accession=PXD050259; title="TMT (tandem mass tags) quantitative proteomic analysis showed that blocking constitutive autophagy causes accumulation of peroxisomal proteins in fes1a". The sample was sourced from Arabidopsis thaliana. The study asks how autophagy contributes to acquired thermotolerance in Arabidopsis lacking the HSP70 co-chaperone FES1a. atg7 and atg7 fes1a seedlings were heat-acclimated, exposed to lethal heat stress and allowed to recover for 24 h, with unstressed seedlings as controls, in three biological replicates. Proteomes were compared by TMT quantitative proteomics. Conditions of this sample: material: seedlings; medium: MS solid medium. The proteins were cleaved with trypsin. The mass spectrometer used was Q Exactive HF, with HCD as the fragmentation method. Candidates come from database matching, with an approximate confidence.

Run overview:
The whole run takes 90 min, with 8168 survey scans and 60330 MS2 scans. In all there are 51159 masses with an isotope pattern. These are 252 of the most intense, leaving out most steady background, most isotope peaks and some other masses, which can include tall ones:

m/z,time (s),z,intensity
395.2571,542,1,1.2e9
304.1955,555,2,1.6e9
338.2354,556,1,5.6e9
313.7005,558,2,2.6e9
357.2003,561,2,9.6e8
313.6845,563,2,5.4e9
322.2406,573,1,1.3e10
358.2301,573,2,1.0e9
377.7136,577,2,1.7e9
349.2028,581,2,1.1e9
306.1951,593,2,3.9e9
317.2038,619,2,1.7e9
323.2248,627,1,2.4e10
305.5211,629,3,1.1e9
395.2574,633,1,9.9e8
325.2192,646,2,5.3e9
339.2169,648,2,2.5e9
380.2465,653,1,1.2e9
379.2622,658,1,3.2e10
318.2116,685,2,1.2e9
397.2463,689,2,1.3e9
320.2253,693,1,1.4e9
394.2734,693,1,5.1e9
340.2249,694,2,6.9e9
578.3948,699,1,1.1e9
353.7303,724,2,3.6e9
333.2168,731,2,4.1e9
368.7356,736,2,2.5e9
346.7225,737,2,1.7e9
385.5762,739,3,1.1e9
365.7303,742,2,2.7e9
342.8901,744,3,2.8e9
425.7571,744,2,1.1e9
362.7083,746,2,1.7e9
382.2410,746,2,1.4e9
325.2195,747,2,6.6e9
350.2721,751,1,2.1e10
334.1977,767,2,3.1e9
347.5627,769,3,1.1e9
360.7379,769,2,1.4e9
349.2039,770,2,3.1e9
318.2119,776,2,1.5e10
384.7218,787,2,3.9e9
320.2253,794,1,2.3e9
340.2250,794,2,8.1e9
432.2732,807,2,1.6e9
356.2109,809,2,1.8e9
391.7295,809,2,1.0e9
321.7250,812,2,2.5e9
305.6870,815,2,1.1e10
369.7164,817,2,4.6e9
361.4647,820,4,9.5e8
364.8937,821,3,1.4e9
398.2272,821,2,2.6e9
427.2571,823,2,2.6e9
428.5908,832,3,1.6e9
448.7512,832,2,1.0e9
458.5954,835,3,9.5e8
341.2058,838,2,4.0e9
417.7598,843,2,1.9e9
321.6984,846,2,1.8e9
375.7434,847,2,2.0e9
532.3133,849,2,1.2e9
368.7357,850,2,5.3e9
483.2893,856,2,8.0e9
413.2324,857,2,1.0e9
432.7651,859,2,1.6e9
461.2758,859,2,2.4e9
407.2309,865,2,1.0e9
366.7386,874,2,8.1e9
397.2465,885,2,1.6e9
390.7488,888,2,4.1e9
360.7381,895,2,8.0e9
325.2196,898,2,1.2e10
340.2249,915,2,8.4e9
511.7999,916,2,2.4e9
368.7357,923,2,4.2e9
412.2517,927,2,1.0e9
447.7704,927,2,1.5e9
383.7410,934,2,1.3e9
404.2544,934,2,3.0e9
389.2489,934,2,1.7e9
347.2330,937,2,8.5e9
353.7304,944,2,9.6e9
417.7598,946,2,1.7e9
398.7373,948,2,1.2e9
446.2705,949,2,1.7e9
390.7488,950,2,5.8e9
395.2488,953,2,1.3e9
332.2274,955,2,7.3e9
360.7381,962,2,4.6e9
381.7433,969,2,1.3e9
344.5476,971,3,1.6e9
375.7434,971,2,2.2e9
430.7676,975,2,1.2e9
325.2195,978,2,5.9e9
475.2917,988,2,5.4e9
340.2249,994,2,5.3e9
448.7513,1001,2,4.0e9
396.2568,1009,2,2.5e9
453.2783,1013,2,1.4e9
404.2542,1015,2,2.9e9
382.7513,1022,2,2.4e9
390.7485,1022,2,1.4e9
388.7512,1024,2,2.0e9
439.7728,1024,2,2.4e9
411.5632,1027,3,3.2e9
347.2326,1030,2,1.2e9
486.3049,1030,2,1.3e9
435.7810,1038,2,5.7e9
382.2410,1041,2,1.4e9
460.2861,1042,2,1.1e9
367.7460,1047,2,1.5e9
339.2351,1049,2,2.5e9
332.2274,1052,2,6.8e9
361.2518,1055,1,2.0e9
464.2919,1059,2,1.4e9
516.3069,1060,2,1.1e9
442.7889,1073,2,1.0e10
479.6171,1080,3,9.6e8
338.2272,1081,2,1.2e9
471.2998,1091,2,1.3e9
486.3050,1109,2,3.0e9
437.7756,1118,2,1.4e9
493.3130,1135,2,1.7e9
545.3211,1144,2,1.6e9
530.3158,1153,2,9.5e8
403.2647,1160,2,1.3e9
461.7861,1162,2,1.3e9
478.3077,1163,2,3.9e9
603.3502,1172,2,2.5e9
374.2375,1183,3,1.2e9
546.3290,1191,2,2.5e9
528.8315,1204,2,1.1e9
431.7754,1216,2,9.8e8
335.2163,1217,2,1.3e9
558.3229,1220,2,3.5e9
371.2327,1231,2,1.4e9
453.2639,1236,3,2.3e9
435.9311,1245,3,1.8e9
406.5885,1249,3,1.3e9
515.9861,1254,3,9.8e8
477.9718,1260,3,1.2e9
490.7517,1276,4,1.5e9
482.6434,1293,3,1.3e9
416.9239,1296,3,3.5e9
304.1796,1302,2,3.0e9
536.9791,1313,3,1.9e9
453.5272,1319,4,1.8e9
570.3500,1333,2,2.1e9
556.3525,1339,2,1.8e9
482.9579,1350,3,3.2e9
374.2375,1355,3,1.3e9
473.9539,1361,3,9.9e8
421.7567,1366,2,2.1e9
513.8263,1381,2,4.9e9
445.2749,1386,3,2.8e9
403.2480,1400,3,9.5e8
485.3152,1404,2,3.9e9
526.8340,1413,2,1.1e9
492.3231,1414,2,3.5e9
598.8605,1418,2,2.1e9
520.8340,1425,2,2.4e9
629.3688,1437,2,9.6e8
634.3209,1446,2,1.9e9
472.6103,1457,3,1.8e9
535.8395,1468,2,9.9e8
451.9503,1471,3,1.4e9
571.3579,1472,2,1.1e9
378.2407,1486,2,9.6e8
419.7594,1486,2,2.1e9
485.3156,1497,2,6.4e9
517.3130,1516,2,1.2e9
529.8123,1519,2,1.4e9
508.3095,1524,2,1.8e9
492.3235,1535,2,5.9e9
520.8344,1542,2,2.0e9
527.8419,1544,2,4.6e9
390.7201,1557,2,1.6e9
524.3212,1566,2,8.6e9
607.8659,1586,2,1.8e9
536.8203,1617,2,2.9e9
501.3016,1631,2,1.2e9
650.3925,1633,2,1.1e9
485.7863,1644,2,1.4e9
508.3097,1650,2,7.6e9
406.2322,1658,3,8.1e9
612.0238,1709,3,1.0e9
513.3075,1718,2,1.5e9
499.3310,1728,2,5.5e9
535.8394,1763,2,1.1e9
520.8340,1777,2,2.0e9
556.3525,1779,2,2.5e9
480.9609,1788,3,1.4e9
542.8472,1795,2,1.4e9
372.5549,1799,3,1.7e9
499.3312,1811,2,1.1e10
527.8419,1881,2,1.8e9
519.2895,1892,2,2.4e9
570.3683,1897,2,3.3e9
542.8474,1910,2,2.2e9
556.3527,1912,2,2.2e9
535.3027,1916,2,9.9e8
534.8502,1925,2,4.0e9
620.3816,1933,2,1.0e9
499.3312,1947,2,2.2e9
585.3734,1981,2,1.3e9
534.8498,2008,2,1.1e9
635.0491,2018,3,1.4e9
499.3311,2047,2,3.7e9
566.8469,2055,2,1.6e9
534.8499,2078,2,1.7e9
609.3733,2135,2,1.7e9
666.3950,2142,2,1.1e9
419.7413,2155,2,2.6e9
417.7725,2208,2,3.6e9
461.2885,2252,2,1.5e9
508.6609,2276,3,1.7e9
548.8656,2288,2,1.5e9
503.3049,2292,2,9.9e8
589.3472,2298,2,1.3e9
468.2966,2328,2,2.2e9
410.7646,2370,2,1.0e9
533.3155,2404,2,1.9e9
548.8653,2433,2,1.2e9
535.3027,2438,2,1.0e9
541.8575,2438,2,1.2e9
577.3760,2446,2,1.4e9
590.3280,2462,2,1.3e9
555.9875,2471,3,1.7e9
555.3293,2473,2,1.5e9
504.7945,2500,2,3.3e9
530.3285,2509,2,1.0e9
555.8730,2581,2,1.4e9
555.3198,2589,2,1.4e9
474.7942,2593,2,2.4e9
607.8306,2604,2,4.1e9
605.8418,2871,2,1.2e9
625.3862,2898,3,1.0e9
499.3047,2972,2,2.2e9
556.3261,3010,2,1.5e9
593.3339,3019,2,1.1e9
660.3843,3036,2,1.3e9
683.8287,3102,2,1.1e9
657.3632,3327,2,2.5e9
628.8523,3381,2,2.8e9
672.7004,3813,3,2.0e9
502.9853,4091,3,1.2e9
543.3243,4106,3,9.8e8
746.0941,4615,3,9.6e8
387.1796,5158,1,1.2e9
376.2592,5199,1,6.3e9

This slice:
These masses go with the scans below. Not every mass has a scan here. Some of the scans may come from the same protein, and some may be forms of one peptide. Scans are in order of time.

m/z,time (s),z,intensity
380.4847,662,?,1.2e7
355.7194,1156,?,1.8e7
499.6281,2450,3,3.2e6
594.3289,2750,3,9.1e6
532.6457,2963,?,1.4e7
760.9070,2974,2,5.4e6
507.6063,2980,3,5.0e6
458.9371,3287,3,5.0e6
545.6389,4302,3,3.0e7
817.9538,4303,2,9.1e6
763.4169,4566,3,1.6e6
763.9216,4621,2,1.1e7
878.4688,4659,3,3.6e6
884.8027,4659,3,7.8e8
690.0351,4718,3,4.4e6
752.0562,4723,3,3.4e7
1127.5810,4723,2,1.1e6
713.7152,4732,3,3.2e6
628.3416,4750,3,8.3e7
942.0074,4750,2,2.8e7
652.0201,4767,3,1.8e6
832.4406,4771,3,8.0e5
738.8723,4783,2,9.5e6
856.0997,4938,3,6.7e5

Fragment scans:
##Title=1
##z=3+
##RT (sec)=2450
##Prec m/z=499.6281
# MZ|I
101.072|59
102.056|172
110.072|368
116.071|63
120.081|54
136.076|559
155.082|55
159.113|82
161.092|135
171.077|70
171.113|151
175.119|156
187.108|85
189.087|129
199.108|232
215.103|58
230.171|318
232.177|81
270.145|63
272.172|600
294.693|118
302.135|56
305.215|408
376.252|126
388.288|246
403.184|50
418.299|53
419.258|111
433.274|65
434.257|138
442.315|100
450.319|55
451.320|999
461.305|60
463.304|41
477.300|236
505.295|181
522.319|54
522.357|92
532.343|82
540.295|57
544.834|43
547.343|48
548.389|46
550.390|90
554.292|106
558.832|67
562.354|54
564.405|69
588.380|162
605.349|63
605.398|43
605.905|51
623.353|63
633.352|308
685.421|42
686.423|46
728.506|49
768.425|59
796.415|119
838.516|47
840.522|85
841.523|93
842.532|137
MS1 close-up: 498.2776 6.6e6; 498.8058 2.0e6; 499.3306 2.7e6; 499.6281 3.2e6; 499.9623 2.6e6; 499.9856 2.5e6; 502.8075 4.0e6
Rank 1: [+304.2071]-AEQYLHK[+304.2071] (near certain, 98%)
From: Nodulin-related protein 1 (NRP1, Q9ZQ80)
Annotation:
y1: 451.320
immonium Y: 136.076
intact tag: 305.215
immonium H: 110.072
b3: 633.352
a2: 477.300
b2: 505.295
immonium E: 102.056
y2: 588.380
b1: 376.252
b4: 796.415
y2^2: 294.693
a4: 768.425
immonium Q: 101.072

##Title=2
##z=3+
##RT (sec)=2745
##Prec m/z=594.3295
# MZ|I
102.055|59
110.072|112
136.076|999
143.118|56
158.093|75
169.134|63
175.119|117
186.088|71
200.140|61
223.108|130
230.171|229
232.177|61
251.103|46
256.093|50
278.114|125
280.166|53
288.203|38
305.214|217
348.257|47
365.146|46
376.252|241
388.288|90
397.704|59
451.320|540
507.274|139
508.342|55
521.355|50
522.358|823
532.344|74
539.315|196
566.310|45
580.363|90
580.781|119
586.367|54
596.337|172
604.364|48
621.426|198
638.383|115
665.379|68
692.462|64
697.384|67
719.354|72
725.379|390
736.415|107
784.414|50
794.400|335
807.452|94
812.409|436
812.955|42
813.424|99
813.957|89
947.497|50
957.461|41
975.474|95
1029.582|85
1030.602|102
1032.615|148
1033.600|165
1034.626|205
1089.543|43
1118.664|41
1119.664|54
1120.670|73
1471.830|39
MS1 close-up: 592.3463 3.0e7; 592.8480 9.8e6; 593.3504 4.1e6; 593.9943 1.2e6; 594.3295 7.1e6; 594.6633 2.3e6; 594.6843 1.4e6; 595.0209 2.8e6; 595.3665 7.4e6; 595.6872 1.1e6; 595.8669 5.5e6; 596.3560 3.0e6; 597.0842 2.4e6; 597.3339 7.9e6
Rank 1: [+304.2071]-AYGESYNAVAK[+304.2071] (near certain, 99%)
From: S-adenosyl-L-methionine-dependent tRNA 4-demethylwyosine synthase (TYW1, Q8RXN5)
Annotation:
immonium Y: 136.076
y2: 522.358
y1: 451.320
b5: 812.409
b4: 725.379
b5-H2O: 794.400
b1: 376.252
intact tag: 305.214
y3: 621.426
b2: 539.315
b3: 596.337
int(SY-CO): 223.108
int(YN): 278.114
b6: 975.474
int(NA-CO): 158.093
int(NA): 186.088
a4: 697.384
y4: 692.462
immonium E: 102.055
a5: 784.414
a1: 348.257
int(SYN): 365.146
int(SY): 251.103
b6-H2O: 957.461

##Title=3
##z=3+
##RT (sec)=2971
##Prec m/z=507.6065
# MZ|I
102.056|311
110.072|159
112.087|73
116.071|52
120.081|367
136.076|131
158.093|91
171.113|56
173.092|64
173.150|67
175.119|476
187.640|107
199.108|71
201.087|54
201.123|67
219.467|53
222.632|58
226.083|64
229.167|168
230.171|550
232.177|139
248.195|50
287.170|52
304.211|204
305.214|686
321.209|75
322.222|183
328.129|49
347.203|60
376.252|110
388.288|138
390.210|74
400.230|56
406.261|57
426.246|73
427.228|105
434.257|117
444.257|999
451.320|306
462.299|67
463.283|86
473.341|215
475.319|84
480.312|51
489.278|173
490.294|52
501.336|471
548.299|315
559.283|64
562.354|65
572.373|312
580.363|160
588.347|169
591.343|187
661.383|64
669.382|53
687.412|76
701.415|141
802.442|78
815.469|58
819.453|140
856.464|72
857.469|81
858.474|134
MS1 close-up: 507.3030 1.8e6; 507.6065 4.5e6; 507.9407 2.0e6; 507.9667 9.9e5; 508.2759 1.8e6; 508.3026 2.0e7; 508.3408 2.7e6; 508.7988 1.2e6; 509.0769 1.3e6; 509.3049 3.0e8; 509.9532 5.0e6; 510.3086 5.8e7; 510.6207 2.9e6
Rank 1: [+304.2071]-PVAENFDPTAR (near certain, 99%)
From: Ribulose bisphosphate carboxylase/oxygenase activase, chloroplastic (RCA, P10896)
Annotation:
y4: 444.257
intact tag: 305.214
y1: 175.119
b2: 501.336
immonium F: 120.081
b3: 572.373
immonium E: 102.056
a2: 473.341
b4: 701.415
y4-NH3: 427.228
y1-NH3: 158.093
immonium R-NH3: 112.087
y4-H2O: 426.246
y5: 559.283
y3: 347.203
y4^2: 222.632

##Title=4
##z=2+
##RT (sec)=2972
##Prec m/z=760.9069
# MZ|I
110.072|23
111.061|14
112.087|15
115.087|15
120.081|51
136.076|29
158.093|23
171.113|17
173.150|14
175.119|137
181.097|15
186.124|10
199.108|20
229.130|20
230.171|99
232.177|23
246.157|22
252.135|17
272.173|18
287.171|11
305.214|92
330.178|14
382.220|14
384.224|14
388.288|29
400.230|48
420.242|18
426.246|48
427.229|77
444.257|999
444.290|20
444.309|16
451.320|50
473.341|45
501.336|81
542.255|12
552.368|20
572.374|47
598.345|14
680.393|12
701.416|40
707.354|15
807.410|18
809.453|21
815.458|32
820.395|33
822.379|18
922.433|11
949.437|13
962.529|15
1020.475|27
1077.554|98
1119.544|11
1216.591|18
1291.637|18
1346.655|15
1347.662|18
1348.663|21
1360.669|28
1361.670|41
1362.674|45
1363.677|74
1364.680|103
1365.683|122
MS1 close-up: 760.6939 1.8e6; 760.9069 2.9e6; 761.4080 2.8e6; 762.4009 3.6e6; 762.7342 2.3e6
Same neutral mass as scan 3, at another charge and at about the same time. Recurring here: scan 3's b2, b3, b4, y1 and y4.
Rank 1: [+304.2071]-PVAENFDPTAR (near certain, 99%)
From: Ribulose bisphosphate carboxylase/oxygenase activase, chloroplastic (RCA, P10896)
Annotation:
y4: 444.257
y1: 175.119
b7: 1077.554
intact tag: 305.214
b2: 501.336
y4-NH3: 427.229
immonium F: 120.081
y4-H2O: 426.246
b3: 572.374
a2: 473.341
b4: 701.416
y7: 820.395
b5: 815.458
y9: 1020.475
y1-NH3: 158.093
y2: 246.157
y2-NH3: 229.130
int(PT): 199.108
int(VA): 171.113
immonium R-NH3: 112.087
int(PT-H2O): 181.097
b6: 962.529
y3-NH3: 330.178
y8: 949.437
y5-NH3: 542.255
y10: 1119.544

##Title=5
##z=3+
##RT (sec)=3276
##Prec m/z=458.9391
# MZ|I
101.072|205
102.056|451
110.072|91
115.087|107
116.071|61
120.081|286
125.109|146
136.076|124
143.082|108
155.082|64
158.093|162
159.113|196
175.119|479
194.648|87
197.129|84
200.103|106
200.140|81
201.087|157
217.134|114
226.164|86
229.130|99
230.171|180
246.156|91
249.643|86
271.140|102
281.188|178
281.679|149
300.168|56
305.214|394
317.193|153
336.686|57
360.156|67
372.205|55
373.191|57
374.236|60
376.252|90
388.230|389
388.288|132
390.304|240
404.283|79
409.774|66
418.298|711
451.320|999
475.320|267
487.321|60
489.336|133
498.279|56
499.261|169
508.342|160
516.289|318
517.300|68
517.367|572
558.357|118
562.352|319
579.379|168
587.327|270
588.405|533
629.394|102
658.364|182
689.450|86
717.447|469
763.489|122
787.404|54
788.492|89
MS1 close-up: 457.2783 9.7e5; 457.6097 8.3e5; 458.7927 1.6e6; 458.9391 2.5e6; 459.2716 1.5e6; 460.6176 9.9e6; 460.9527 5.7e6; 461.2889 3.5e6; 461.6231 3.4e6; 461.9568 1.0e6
Rank 1: [+304.2071]-IVAEAAQAAAR (near certain, 99%)
From: Nodulin-related protein 1 (NRP1, Q9ZQ80)
Annotation:
b1: 418.298
b2: 517.367
b3: 588.405
y1: 175.119
b4: 717.447
immonium E: 102.056
intact tag: 305.214
y4: 388.230
y5: 516.289
y6: 587.327
a1: 390.304
immonium Q: 101.072
y7: 658.364
y5-NH3: 499.261
y1-NH3: 158.093
int(AE): 201.087
y3: 317.193
int(AA): 143.082
int(AA-CO): 115.087
int(AQ): 200.103
int(AAQ): 271.140
y2-NH3: 229.130
y2: 246.156
b5: 788.492
a4: 689.450
y3-NH3: 300.168
y8: 787.404

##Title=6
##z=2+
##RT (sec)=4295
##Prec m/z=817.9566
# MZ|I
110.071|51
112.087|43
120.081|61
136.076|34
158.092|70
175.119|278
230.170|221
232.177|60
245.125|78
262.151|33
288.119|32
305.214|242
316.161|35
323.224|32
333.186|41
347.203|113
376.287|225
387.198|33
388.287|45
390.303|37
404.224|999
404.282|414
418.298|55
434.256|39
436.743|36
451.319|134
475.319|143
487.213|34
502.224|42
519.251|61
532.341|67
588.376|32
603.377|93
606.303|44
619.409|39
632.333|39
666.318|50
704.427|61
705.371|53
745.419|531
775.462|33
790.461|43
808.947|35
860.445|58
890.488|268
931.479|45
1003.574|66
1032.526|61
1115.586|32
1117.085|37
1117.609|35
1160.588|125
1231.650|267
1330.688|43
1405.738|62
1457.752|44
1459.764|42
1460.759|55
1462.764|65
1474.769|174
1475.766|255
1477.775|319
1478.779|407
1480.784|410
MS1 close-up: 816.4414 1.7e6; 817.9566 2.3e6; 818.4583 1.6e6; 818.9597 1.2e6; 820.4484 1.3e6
Rank 1: [+304.2071]-VAGATADILDAASR (near certain, 99%)
From: Nodulin-related protein 1 (NRP1, Q9ZQ80)
Annotation:
y4: 404.224
y7: 745.419
b1: 404.282
y1: 175.119
b7: 890.488
intact tag: 305.214
a1: 376.287
b2: 475.319
y12: 1160.588
b4: 603.377
y2-NH3: 245.125
y1-NH3: 158.092
b3: 532.341
b8: 1003.574
b5: 704.427
y10: 1032.526
y5: 519.251
y8: 860.445
y9: 931.479
immonium R-NH3: 112.087
y5-NH3: 502.224
y3: 333.186
y6: 632.333
p-H2O^2: 808.947
y3-NH3: 316.161
y2: 262.151
y4-NH3: 387.198
b6: 775.462
int(TAD): 288.119

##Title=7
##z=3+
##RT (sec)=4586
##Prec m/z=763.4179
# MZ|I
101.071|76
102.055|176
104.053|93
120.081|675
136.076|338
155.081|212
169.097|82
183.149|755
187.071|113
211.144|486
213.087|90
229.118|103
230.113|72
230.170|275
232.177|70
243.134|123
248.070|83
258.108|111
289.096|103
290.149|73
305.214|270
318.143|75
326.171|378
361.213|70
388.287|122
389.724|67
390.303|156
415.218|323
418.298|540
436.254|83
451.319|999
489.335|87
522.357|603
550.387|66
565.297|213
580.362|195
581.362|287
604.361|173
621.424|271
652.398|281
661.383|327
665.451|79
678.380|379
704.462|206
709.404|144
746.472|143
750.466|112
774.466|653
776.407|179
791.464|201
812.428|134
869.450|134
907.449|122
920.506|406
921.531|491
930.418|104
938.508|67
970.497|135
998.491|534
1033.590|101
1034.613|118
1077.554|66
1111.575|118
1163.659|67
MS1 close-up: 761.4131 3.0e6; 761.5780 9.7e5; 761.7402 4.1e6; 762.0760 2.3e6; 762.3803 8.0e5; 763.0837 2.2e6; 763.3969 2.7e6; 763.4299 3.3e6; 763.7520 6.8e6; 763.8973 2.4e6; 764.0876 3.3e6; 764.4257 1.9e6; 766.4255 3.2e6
Rank 1: [+304.2071]-LADGLFLESC[+57.0215]QEVAK[+304.2071] (near certain, 99%)
From: Isocitrate dehydrogenase [NAD] regulatory subunit 2, mitochondrial (IDH2, P93032)
Annotation:
y1: 451.319
immonium F: 120.081
b5: 774.466
y2: 522.357
b1: 418.298
b6: 921.531
b4: 661.383
y3: 621.424
intact tag: 305.214
immonium E: 102.055
b3: 604.361
a1: 390.303
a5: 746.472
b7: 1034.613
y4: 750.466
b2: 489.335
immonium Q: 101.071
b8: 1163.659

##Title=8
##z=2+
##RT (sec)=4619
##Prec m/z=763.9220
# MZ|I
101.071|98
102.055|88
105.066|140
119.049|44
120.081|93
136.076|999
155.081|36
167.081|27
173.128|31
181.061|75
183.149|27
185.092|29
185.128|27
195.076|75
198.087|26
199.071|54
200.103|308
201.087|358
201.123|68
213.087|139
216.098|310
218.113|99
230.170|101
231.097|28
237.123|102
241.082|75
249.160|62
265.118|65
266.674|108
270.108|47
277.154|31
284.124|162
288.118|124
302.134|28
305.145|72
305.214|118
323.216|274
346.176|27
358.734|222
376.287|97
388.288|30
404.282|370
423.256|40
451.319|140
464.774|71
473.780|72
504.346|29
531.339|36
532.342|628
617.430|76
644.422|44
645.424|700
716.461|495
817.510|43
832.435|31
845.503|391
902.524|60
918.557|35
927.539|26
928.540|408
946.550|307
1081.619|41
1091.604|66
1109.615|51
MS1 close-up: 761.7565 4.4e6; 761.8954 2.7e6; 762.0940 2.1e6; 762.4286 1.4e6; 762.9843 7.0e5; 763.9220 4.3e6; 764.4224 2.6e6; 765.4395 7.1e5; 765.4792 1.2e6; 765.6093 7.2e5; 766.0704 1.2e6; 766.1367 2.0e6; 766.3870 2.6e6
Rank 1: [+304.2071]-VQLAETYLSQA (near certain, 99%)
From: Ribulose bisphosphate carboxylase/oxygenase activase, chloroplastic (RCA, P10896)
Annotation:
immonium Y: 136.076
b3: 645.424
b2: 532.342
b4: 716.461
b6-H2O: 928.540
b5: 845.503
b1: 404.282
y2-NH3: 201.087
int(SQ): 216.098
y2-H2O: 200.103
b6: 946.550
int(AET-H2O): 284.124
int(ET-H2O): 213.087
y3-NH3: 288.118
intact tag: 305.214
int(TY-CO): 237.123
y2: 218.113
immonium Q: 101.071
a1: 376.287
immonium E: 102.055
a3: 617.430
y3: 305.145
int(LS): 201.123
b7-H2O: 1091.604
int(TY): 265.118
int(YL-CO): 249.160
b7: 1109.615
a5: 817.510
a7: 1081.619
a6: 918.557
int(YL): 277.154
int(LS-CO): 173.128
a2: 504.346
int(ET): 231.097
int(AET): 302.134
int(LA): 185.128
int(SQ-H2O): 198.087

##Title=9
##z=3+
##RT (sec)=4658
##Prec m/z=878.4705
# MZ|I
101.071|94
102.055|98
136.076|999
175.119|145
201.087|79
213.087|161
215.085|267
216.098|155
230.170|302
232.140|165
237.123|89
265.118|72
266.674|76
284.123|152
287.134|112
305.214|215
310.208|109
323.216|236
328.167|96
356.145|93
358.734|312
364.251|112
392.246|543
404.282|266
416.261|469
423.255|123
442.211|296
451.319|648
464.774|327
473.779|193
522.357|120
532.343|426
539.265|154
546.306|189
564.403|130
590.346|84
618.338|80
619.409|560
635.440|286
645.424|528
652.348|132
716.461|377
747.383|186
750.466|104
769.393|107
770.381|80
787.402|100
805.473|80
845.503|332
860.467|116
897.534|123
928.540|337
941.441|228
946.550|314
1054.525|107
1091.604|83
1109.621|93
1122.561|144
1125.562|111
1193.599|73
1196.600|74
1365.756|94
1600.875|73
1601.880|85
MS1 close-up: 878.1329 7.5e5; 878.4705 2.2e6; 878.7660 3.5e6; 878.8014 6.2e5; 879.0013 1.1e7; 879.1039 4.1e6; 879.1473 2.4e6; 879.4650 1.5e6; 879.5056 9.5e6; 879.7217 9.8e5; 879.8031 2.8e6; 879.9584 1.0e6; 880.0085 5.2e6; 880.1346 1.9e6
Relative to scan 8, the neutral mass is about 1106.56 Da heavier. Recurring here: that scan's b1, b2, b3, b4, b5, b6 and b7.
Rank 1: [+304.2071]-VQLAETYLSQAALGD[-18.0106]ANADAIGR (very likely, 85%); or none of these (long shot, 15%)
From: Ribulose bisphosphate carboxylase/oxygenase activase, chloroplastic (RCA, P10896)
Annotation:
immonium Y: 136.076
b3: 645.424
y4: 416.261
b2: 532.343
b4: 716.461
b6-H2O: 928.540
b5: 845.503
b6: 946.550
b1: 404.282
y10: 941.441
intact tag: 305.214
y2: 232.140
int(SQ): 216.098
y1: 175.119
int(SQA): 287.134
y12: 1125.562
y11: 1054.525
y8-H2O: 769.393
y8: 787.402
immonium E: 102.055
immonium Q: 101.071
b7: 1109.621
int(TY-CO): 237.123
b7-H2O: 1091.604
y8-NH3: 770.381
int(AE): 201.087
y13: 1196.600
int(TY): 265.118

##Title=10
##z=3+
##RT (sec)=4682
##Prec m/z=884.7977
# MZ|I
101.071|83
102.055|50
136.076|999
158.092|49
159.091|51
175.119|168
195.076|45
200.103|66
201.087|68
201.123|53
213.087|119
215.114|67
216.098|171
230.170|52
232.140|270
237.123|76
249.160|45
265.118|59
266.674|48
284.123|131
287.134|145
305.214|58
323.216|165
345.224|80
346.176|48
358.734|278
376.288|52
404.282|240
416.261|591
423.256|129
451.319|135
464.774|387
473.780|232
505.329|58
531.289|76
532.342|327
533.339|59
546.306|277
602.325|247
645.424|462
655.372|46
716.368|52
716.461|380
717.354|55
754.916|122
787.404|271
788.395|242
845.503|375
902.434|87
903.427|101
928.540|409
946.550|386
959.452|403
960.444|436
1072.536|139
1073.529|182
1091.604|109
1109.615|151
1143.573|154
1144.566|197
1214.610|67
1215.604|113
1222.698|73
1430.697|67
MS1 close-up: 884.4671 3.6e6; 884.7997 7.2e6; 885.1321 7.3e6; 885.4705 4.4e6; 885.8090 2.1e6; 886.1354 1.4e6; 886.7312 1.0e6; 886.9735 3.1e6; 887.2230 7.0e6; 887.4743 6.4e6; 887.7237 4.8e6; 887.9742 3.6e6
Rank 1: [+304.2071]-VQLAETYLSQAALGDANADAIGR via the M+1 peak (toss-up, 40%); or [+304.2071]-VQLAETYLSQ[+0.9840]AALGDANADAIGR (long shot, 30%); or [+304.2071]-VQLAETYLSQAALGDAN[+0.9840]ADAIGR (long shot, 10%); or none of these (long shot, 20%)
From: Ribulose bisphosphate carboxylase/oxygenase activase, chloroplastic (RCA, P10896), if the peptide is right
Annotation, assuming the first:
immonium Y: 136.076
y4: 416.261
b3: 645.424
b6-H2O: 928.540
y10: 959.452
b6: 946.550
b4: 716.461
b5: 845.503
b2: 532.342
y8: 787.404
y2: 232.140
y6: 602.325
b1: 404.282
int(SQ): 216.098
y1: 175.119
y12: 1143.573
b7: 1109.615
int(SQA): 287.134
y11: 1072.536
y13 isotope: 1215.604
b7-H2O: 1091.604
y9: 902.434
immonium Q: 101.071
y3: 345.224
int(TY-CO): 237.123
y5: 531.289
b8: 1222.698
int(AE): 201.087
y2-NH3: 215.114
y13: 1214.610
int(QA): 200.103
int(TY): 265.118
intact tag: 305.214
int(LS): 201.123
y7: 716.368
a1: 376.288
immonium E: 102.055
y1-NH3: 158.092

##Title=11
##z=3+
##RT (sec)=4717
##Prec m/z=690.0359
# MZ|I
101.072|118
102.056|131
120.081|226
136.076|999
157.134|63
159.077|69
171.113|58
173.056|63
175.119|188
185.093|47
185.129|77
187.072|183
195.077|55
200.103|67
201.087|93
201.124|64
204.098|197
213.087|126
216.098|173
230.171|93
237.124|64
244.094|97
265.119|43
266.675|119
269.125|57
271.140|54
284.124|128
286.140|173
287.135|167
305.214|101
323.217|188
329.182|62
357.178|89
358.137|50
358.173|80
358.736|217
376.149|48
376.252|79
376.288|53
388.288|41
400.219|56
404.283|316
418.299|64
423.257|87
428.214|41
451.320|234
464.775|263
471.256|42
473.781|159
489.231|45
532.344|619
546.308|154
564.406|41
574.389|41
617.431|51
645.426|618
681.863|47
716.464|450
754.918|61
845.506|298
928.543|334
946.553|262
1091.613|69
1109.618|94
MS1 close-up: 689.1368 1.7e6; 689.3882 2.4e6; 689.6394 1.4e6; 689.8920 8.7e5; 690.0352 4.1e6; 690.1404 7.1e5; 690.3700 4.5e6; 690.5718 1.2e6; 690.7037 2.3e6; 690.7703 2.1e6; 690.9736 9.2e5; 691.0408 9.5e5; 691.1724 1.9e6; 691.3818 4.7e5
Compared with scan 8, the neutral mass is about 541.26 Da heavier. Recurring here: scan 8's b1, b2, b3, b4, b5, b6 and b7.
Rank 1: [+304.2071]-VQLAETYLSQAALGDAN (near certain, 99%)
From: Ribulose bisphosphate carboxylase/oxygenase activase, chloroplastic (RCA, P10896)
Annotation:
immonium Y: 136.076
b2: 532.344
b3: 645.426
b4: 716.464
b6-H2O: 928.543
b1: 404.283
b5: 845.506
b6: 946.553
y2: 204.098
y2-NH3: 187.072
int(SQ): 216.098
int(LGD): 286.140
int(SQA): 287.135
immonium E: 102.056
immonium Q: 101.072
intact tag: 305.214
int(GDA): 244.094
b7: 1109.618
int(AE): 201.087
int(ALGD): 357.178
int(SQAA): 358.173
int(LA): 185.129
b7-H2O: 1091.613
int(QA): 200.103
int(TY-CO): 237.124
int(LS): 201.124
int(LA-CO): 157.134
int(GD): 173.056
int(LSQ): 329.182
int(LG): 171.113
int(SQA-H2O): 269.125
int(LSQA): 400.219
int(QAA): 271.140
a1: 376.288
a3: 617.431
y4-H2O: 358.137
y4: 376.149
y5: 489.231
int(TY): 265.119

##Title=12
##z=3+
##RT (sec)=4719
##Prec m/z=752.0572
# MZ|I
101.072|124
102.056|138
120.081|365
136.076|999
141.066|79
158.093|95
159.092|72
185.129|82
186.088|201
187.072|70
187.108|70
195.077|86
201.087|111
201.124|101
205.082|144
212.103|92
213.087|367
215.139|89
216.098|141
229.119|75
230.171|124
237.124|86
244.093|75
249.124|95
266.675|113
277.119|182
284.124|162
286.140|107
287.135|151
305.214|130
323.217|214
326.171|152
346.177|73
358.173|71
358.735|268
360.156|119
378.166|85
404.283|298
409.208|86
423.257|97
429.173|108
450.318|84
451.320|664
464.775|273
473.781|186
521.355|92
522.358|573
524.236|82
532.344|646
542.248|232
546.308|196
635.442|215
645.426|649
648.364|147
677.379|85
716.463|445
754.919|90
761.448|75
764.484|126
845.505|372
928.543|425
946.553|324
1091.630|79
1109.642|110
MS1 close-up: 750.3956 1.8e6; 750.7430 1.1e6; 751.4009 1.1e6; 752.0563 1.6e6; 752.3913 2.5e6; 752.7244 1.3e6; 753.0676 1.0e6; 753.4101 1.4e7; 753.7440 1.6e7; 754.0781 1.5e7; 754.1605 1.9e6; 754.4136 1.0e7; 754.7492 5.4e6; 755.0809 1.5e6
Relative to scan 11, this peptide measures about 186.06 Da heavier. The peaks in common include that scan's b1, b2, b3, b4, b5 and b6.
Rank 1: [+304.2071]-VQLAETYLSQAALGDANAD (very likely, 90%)
From: Ribulose bisphosphate carboxylase/oxygenase activase, chloroplastic (RCA, P10896)
Annotation:
immonium Y: 136.076
b3: 645.426
b2: 532.344
b4: 716.463
b6-H2O: 928.543
b5: 845.505
b6: 946.553
b1: 404.283
int(SQA): 287.135
y2: 205.082
immonium E: 102.056
intact tag: 305.214
immonium Q: 101.072
int(LGD): 286.140
int(GDA): 244.093
int(SQAA): 358.173
y2-H2O: 187.072

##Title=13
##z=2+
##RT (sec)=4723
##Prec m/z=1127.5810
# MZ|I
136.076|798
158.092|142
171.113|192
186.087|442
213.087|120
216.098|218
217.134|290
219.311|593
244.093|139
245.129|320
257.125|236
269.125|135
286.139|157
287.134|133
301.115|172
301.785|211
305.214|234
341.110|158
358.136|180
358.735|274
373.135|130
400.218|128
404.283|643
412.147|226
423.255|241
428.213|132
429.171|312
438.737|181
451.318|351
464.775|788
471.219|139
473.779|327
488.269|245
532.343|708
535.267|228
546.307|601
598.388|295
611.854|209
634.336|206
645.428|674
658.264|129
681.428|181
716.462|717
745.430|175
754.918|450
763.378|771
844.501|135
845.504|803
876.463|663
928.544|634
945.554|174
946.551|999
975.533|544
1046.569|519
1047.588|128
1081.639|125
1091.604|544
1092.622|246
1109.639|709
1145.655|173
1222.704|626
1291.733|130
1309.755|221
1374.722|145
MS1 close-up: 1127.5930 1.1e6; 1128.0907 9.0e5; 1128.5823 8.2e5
Same neutral mass as scan 12, at another charge and at about the same time. Recurring here: that scan's b1, b2, b3, b4, b5 and b6.
Rank 1: [+304.2071]-VQLAETYLSQAALGDANAD (very likely, 90%)
From: Ribulose bisphosphate carboxylase/oxygenase activase, chloroplastic (RCA, P10896)
Annotation:
b6: 946.551
b5: 845.504
immonium Y: 136.076
b4: 716.462
b2: 532.343
b3: 645.428
b1: 404.283
b6-H2O: 928.544
b8: 1222.704
b7-H2O: 1091.604
int(ANA): 257.125
intact tag: 305.214
int(GDAN): 358.136
y3-H2O: 301.115
int(LGD): 286.139
int(GDA): 244.093
int(SQA-H2O): 269.125
int(SQA): 287.134
b9-H2O: 1291.733
y4-NH3: 373.135
y7-NH3: 658.264
int(LSQA): 400.218

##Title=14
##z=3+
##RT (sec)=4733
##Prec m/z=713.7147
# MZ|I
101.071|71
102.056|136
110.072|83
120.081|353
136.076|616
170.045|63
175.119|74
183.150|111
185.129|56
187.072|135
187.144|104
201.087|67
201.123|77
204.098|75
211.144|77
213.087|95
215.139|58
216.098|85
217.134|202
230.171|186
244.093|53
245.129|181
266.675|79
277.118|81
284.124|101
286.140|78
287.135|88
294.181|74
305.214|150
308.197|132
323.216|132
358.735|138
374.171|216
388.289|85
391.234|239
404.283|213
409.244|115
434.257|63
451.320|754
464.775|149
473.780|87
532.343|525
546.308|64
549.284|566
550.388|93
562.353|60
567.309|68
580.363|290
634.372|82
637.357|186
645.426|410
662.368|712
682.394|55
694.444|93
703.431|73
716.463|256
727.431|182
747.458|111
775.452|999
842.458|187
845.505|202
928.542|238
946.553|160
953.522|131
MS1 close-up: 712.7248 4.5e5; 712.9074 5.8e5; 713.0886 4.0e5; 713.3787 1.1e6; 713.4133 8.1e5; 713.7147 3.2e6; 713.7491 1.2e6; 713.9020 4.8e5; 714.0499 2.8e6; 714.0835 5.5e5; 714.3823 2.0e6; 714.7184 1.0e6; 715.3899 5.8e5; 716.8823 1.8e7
Relative to scan 11, this peptide measures about 71.04 Da heavier. Recurring here: scan 11's b1, b2, b3, b4, b5 and b6.
Rank 1: [+304.2071]-VQLAETYLSQAALGDANA (very likely, 90%)
From: Ribulose bisphosphate carboxylase/oxygenase activase, chloroplastic (RCA, P10896)
Annotation:
immonium Y: 136.076
b2: 532.343
b3: 645.426
b4: 716.463
b6-H2O: 928.542
b1: 404.283
b5: 845.505
b6: 946.553
intact tag: 305.214
immonium E: 102.056
y2-NH3: 187.072
int(SQA): 287.135
int(LGD): 286.140
y2: 204.098
immonium Q: 101.071
int(GDA): 244.093

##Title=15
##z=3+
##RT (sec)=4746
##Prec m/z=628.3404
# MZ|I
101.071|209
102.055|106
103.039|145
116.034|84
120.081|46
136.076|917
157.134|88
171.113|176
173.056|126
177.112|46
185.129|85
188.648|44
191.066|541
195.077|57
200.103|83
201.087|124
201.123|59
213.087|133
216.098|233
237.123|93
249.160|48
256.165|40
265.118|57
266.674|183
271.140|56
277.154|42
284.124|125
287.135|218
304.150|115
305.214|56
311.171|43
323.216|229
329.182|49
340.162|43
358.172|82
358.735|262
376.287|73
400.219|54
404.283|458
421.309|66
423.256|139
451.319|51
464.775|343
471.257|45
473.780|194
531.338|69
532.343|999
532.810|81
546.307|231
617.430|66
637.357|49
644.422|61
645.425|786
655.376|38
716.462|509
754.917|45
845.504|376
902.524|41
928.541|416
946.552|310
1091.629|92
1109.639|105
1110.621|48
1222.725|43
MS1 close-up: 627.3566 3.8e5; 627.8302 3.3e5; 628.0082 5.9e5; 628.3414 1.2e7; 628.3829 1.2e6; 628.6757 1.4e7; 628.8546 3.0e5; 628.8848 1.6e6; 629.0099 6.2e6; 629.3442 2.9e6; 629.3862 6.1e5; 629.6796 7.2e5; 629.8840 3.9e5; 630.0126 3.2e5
Relative to scan 11, the neutral mass is about 185.09 Da lighter. Shared peaks include that scan's b1, b2, b3, b4, b5 and b6. Shifted by that mass: that scan's y4 to 191.066 (y2 here), y5 to 304.150 (y3 here).
Rank 1: [+304.2071]-VQLAETYLSQAALGD (near certain, 99%)
From: Ribulose bisphosphate carboxylase/oxygenase activase, chloroplastic (RCA, P10896)
Annotation:
b2: 532.343
immonium Y: 136.076
b3: 645.425
y2: 191.066
b4: 716.462
b1: 404.283
b6-H2O: 928.541
b5: 845.504
b6: 946.552
int(SQ): 216.098
int(SQA): 287.135
immonium Q: 101.071
int(LG): 171.113
y2-H2O: 173.056
int(AE): 201.087
y3: 304.150
immonium E: 102.055
int(TY-CO): 237.123
int(LA-CO): 157.134
int(LA): 185.129
y1-H2O: 116.034
int(QA): 200.103
int(SQAA): 358.172
a1: 376.287
a3: 617.430
int(LS): 201.123
int(TY): 265.118
int(QAA): 271.140
intact tag: 305.214
int(LSQA): 400.219
int(LSQ): 329.182
int(YL-CO): 249.160
int(LSQ-H2O): 311.171
int(YL): 277.154
int(AAL): 256.165

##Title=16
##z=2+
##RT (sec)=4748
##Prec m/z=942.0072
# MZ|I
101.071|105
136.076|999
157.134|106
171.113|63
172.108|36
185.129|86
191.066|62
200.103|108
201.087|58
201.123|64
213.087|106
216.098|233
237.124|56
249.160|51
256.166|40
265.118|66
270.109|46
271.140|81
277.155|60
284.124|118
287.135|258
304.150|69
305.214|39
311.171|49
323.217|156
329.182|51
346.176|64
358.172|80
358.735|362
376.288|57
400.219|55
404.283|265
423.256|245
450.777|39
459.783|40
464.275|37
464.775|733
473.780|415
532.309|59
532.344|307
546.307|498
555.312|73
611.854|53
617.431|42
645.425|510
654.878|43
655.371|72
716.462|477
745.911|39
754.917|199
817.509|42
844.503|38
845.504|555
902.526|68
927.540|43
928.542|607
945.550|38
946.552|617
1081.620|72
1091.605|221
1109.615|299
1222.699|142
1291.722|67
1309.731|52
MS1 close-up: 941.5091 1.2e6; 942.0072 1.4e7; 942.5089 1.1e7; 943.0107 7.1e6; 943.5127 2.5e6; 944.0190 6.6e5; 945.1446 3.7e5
Same neutral mass as scan 15, in a different charge state and at about the same time. The peaks in common include that scan's b1, b2, b3, b4, b5, b6, y2 and y3.
Rank 1: [+304.2071]-VQLAETYLSQAALGD (near certain, 99%)
From: Ribulose bisphosphate carboxylase/oxygenase activase, chloroplastic (RCA, P10896)
Annotation:
immonium Y: 136.076
b6: 946.552
b6-H2O: 928.542
b5: 845.504
b3: 645.425
b4: 716.462
b2: 532.344
b7: 1109.615
b1: 404.283
int(SQA): 287.135
int(SQ): 216.098
b7-H2O: 1091.605
b8: 1222.699
int(QA): 200.103
int(LA-CO): 157.134
immonium Q: 101.071
int(LA): 185.129
int(QAA): 271.140
int(SQAA): 358.172
a7: 1081.620
y3: 304.150
b9-H2O: 1291.722
int(TY): 265.118
int(LS): 201.123
int(LG): 171.113
y2: 191.066
int(YL): 277.155
int(AE): 201.087
a1: 376.288
int(TY-CO): 237.124
int(LSQA): 400.219
b9: 1309.731
int(YL-CO): 249.160
int(LSQ): 329.182
int(LSQ-H2O): 311.171
a5: 817.509
a3: 617.431
int(AAL): 256.166
intact tag: 305.214
int(QA-CO): 172.108

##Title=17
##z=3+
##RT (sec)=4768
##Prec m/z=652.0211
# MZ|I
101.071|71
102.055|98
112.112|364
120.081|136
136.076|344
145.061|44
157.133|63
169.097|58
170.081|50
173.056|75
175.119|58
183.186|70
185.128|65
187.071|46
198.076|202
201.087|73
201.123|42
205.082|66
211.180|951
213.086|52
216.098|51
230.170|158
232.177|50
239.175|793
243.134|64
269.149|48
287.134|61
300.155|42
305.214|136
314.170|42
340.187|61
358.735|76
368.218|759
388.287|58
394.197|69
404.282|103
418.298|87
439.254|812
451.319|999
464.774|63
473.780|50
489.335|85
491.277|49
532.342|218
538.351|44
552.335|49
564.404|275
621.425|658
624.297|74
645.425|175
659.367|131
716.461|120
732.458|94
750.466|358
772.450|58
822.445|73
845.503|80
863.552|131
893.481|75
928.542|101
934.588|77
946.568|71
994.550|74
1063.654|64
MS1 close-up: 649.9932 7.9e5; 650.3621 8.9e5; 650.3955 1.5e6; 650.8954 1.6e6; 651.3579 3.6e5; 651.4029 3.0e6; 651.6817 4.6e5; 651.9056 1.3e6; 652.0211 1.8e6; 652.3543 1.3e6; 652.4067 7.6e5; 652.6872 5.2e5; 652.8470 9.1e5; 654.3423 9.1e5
Compared with scan 16, the neutral mass is about 71.04 Da heavier. Shared peaks include scan 16's b1, b2, b3, b4 and b5.
Rank 1: [+304.2071]-VQLAETYLSQAALGDA (very likely, 90%)
From: Ribulose bisphosphate carboxylase/oxygenase activase, chloroplastic (RCA, P10896)
Annotation:
immonium Y: 136.076
b2: 532.342
b3: 645.425
intact tag: 305.214
b4: 716.461
b1: 404.282
b6-H2O: 928.542
immonium E: 102.055
b5: 845.503
immonium Q: 101.071
y2: 205.082
y2-H2O: 187.071

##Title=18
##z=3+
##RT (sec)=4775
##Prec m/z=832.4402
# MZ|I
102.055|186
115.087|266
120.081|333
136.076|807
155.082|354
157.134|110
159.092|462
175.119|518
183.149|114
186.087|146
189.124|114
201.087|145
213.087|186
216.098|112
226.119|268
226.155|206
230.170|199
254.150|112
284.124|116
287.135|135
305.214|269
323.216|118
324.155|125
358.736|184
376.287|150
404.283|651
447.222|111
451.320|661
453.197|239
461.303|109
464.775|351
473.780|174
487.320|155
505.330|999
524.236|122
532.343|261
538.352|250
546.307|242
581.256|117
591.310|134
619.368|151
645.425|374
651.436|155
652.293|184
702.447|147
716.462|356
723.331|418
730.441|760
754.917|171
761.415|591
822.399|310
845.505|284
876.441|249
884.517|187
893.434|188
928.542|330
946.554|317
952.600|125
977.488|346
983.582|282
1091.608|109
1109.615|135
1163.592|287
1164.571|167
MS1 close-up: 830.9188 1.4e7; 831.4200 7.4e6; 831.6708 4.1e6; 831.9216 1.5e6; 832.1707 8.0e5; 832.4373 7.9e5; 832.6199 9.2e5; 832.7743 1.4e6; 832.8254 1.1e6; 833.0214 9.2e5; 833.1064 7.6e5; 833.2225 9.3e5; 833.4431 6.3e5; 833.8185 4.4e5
Against scan 12, the neutral mass is about 241.15 Da heavier. Recurring here: scan 12's b1, b2, b3, b4, b5 and b6.
Rank 1: [+304.2071]-VQLAETYLSQAALGDANADAIG (very likely, 90%)
From: Ribulose bisphosphate carboxylase/oxygenase activase, chloroplastic (RCA, P10896)
Annotation:
immonium Y: 136.076
b1: 404.283
b3: 645.425
b4: 716.462
b6-H2O: 928.542
b6: 946.554
b5: 845.505
intact tag: 305.214
b2: 532.343
immonium E: 102.055
a1: 376.287
int(SQA): 287.135
b7: 1109.615
y2: 189.124
b7-H2O: 1091.608

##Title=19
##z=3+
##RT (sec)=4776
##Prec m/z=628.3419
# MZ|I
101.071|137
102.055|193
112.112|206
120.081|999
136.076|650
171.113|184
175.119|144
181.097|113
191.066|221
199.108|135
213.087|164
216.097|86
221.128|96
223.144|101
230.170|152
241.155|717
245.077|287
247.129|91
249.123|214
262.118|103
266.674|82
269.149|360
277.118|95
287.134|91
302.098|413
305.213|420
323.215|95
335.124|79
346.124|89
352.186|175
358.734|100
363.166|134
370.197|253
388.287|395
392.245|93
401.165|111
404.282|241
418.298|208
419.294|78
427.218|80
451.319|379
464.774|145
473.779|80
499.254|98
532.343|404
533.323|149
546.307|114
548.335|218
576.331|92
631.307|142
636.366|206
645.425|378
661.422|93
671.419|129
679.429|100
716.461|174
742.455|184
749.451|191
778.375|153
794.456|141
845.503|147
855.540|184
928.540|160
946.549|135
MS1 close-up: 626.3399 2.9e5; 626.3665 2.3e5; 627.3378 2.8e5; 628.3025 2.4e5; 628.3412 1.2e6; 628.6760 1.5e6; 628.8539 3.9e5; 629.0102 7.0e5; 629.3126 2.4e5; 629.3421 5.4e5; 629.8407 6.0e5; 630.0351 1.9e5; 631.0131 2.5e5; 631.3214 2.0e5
The same neutral mass as scan 16, at another charge and at about the same time. The peaks in common include scan 16's b1, b2, b3, b4, b5, b6 and y2.
Rank 1: [+304.2071]-VQLAETYLSQAALGD (near certain, 99%)
From: Ribulose bisphosphate carboxylase/oxygenase activase, chloroplastic (RCA, P10896)
Annotation:
immonium Y: 136.076
intact tag: 305.213
b2: 532.343
b3: 645.425
b1: 404.282
y2: 191.066
immonium E: 102.055
b4: 716.461
b6-H2O: 928.540
b5: 845.503
immonium Q: 101.071
b6: 946.549

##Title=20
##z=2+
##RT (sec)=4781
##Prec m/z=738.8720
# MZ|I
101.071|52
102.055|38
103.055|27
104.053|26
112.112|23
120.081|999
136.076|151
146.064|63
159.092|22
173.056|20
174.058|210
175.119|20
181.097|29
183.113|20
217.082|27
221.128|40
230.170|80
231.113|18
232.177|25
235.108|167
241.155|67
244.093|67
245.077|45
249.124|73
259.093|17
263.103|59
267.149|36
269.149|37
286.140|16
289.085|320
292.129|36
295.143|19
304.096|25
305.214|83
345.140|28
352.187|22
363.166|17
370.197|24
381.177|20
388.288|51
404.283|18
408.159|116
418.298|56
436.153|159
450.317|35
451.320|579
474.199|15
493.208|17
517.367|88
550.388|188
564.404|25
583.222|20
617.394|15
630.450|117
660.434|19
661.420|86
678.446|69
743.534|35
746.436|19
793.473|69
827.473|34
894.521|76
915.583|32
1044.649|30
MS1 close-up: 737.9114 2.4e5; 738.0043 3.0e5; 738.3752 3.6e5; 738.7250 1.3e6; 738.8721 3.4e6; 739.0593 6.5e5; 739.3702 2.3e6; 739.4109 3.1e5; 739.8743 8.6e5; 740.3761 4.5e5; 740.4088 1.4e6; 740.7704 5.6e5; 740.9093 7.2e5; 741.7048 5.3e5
Rank 1: [+42.0106]-MDFFTDQVK[+304.2071] (near certain, 99%)
From: Nodulin-related protein 1 (NRP1, Q9ZQ80)
Annotation:
immonium F: 120.081
y1: 451.320
b2: 289.085
b1: 174.058
y2: 550.388
int(DF-CO): 235.108
b3: 436.153
a3: 408.159
y3-NH3: 661.420
intact tag: 305.214
y5: 894.521
int(FT): 249.124
y4: 793.473
y3: 678.446
int(DQ): 244.093
a1: 146.064
int(DF): 263.103
immonium Q: 101.071
int(FT-CO): 221.128
int(FF-CO): 267.149
int(TDQ): 345.140
int(TD): 217.082
immonium M: 104.053
b4: 583.222
y3-H2O: 660.434
int(FF): 295.143
int(FT-H2O): 231.113

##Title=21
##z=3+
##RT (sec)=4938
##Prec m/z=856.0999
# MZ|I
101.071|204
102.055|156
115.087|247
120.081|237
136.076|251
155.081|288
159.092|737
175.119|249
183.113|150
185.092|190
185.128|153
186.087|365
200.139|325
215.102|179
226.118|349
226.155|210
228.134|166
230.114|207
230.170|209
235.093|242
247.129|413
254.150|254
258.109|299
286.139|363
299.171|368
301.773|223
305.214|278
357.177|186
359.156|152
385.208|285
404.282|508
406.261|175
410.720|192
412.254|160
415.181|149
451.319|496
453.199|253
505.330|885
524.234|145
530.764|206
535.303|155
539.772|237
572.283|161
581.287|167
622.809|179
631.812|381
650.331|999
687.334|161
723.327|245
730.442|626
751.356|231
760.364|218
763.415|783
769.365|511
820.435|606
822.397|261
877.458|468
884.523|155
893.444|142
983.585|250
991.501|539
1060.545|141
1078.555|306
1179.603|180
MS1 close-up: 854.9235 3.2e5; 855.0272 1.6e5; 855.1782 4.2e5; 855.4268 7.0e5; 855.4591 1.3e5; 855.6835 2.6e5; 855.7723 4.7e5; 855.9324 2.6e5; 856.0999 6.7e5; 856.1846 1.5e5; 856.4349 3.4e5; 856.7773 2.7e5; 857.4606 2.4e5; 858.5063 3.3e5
Rank 1: [+304.2071]-TEDLGGNSTTQEVVDAVIANLD via the M+1 peak (very likely, 85%); or [+304.2071]-TEDLGGNSTTQEVVDAVIAN[+0.9840]LD (long shot, 5%)
Either deamidation, or the instrument picked a heavier isotope.
From: Isocitrate dehydrogenase [NAD] regulatory subunit 2, mitochondrial (IDH2, P93032)
Annotation, assuming the first:
b3: 650.331
b4: 763.415
b5: 820.435
b7: 991.501
b6: 877.458
y2: 247.129
int(IAN): 299.171
int(DLG): 286.139
int(VVDA): 385.208
intact tag: 305.214
immonium Q: 101.071
int(QEV): 357.177
b1: 406.261
int(LGG): 228.134
int(IANL): 412.254
immonium E: 102.055
b2: 535.303
int(TQE): 359.156
y4-NH3: 415.181

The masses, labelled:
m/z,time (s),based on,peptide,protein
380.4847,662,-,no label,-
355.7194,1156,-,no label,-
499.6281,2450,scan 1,[+304.2071]-AEQYLHK[+304.2071],NRP1
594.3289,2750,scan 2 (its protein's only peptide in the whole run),[+304.2071]-AYGESYNAVAK[+304.2071],TYW1 (rests on one peptide)
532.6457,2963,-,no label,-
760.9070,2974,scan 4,[+304.2071]-PVAENFDPTAR,RCA
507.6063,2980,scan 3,[+304.2071]-PVAENFDPTAR,RCA
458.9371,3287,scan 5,[+304.2071]-IVAEAAQAAAR,NRP1
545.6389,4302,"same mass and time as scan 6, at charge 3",[+304.2071]-VAGATADILDAASR,NRP1
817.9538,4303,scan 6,[+304.2071]-VAGATADILDAASR,NRP1
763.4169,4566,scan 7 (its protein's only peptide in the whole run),[+304.2071]-LADGLFLESC[+57.0215]QEVAK[+304.2071],IDH2 (rests on one peptide)
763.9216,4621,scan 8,[+304.2071]-VQLAETYLSQA,RCA
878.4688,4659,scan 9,[+304.2071]-VQLAETYLSQAALGD[-18.0106]ANADAIGR,RCA
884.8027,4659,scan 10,[+304.2071]-VQLAETYLSQAALGDANADAIGR via the M+1 peak (only a guess),"RCA, if the peptide is right"
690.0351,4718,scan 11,[+304.2071]-VQLAETYLSQAALGDAN,RCA
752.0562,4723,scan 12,[+304.2071]-VQLAETYLSQAALGDANAD,RCA
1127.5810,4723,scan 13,[+304.2071]-VQLAETYLSQAALGDANAD,RCA
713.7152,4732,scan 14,[+304.2071]-VQLAETYLSQAALGDANA,RCA
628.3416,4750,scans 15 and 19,[+304.2071]-VQLAETYLSQAALGD,RCA
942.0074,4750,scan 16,[+304.2071]-VQLAETYLSQAALGD,RCA
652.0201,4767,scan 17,[+304.2071]-VQLAETYLSQAALGDA,RCA
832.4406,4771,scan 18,[+304.2071]-VQLAETYLSQAALGDANADAIG,RCA
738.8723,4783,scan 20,[+42.0106]-MDFFTDQVK[+304.2071],NRP1
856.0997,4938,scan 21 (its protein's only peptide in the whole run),[+304.2071]-TEDLGGNSTTQEVVDAVIANLD via the M+1 peak,IDH2 (rests on one peptide)

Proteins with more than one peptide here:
- Scans 1, 5, 6 and 20: 4 peptides of Nodulin-related protein 1 (NRP1, Q9ZQ80). These scans cover residues 1-9, 74-84, 95-108 and 125-131 of its 187 residues.
- Scans 3, 4, 8, 9, 11, 12, 13, 14, 15, 16, 17, 18 and 19: 9 peptides of Ribulose bisphosphate carboxylase/oxygenase activase, chloroplastic (RCA, P10896). These scans cover residues 410-432 and 454-464 of its 474 residues. Scan 10 may belong here too.
- Scans 7 and 21: 2 peptides of Isocitrate dehydrogenase [NAD] regulatory subunit 2, mitochondrial (IDH2, P93032). These scans cover residues 207-221 and 346-367 of its 367 residues.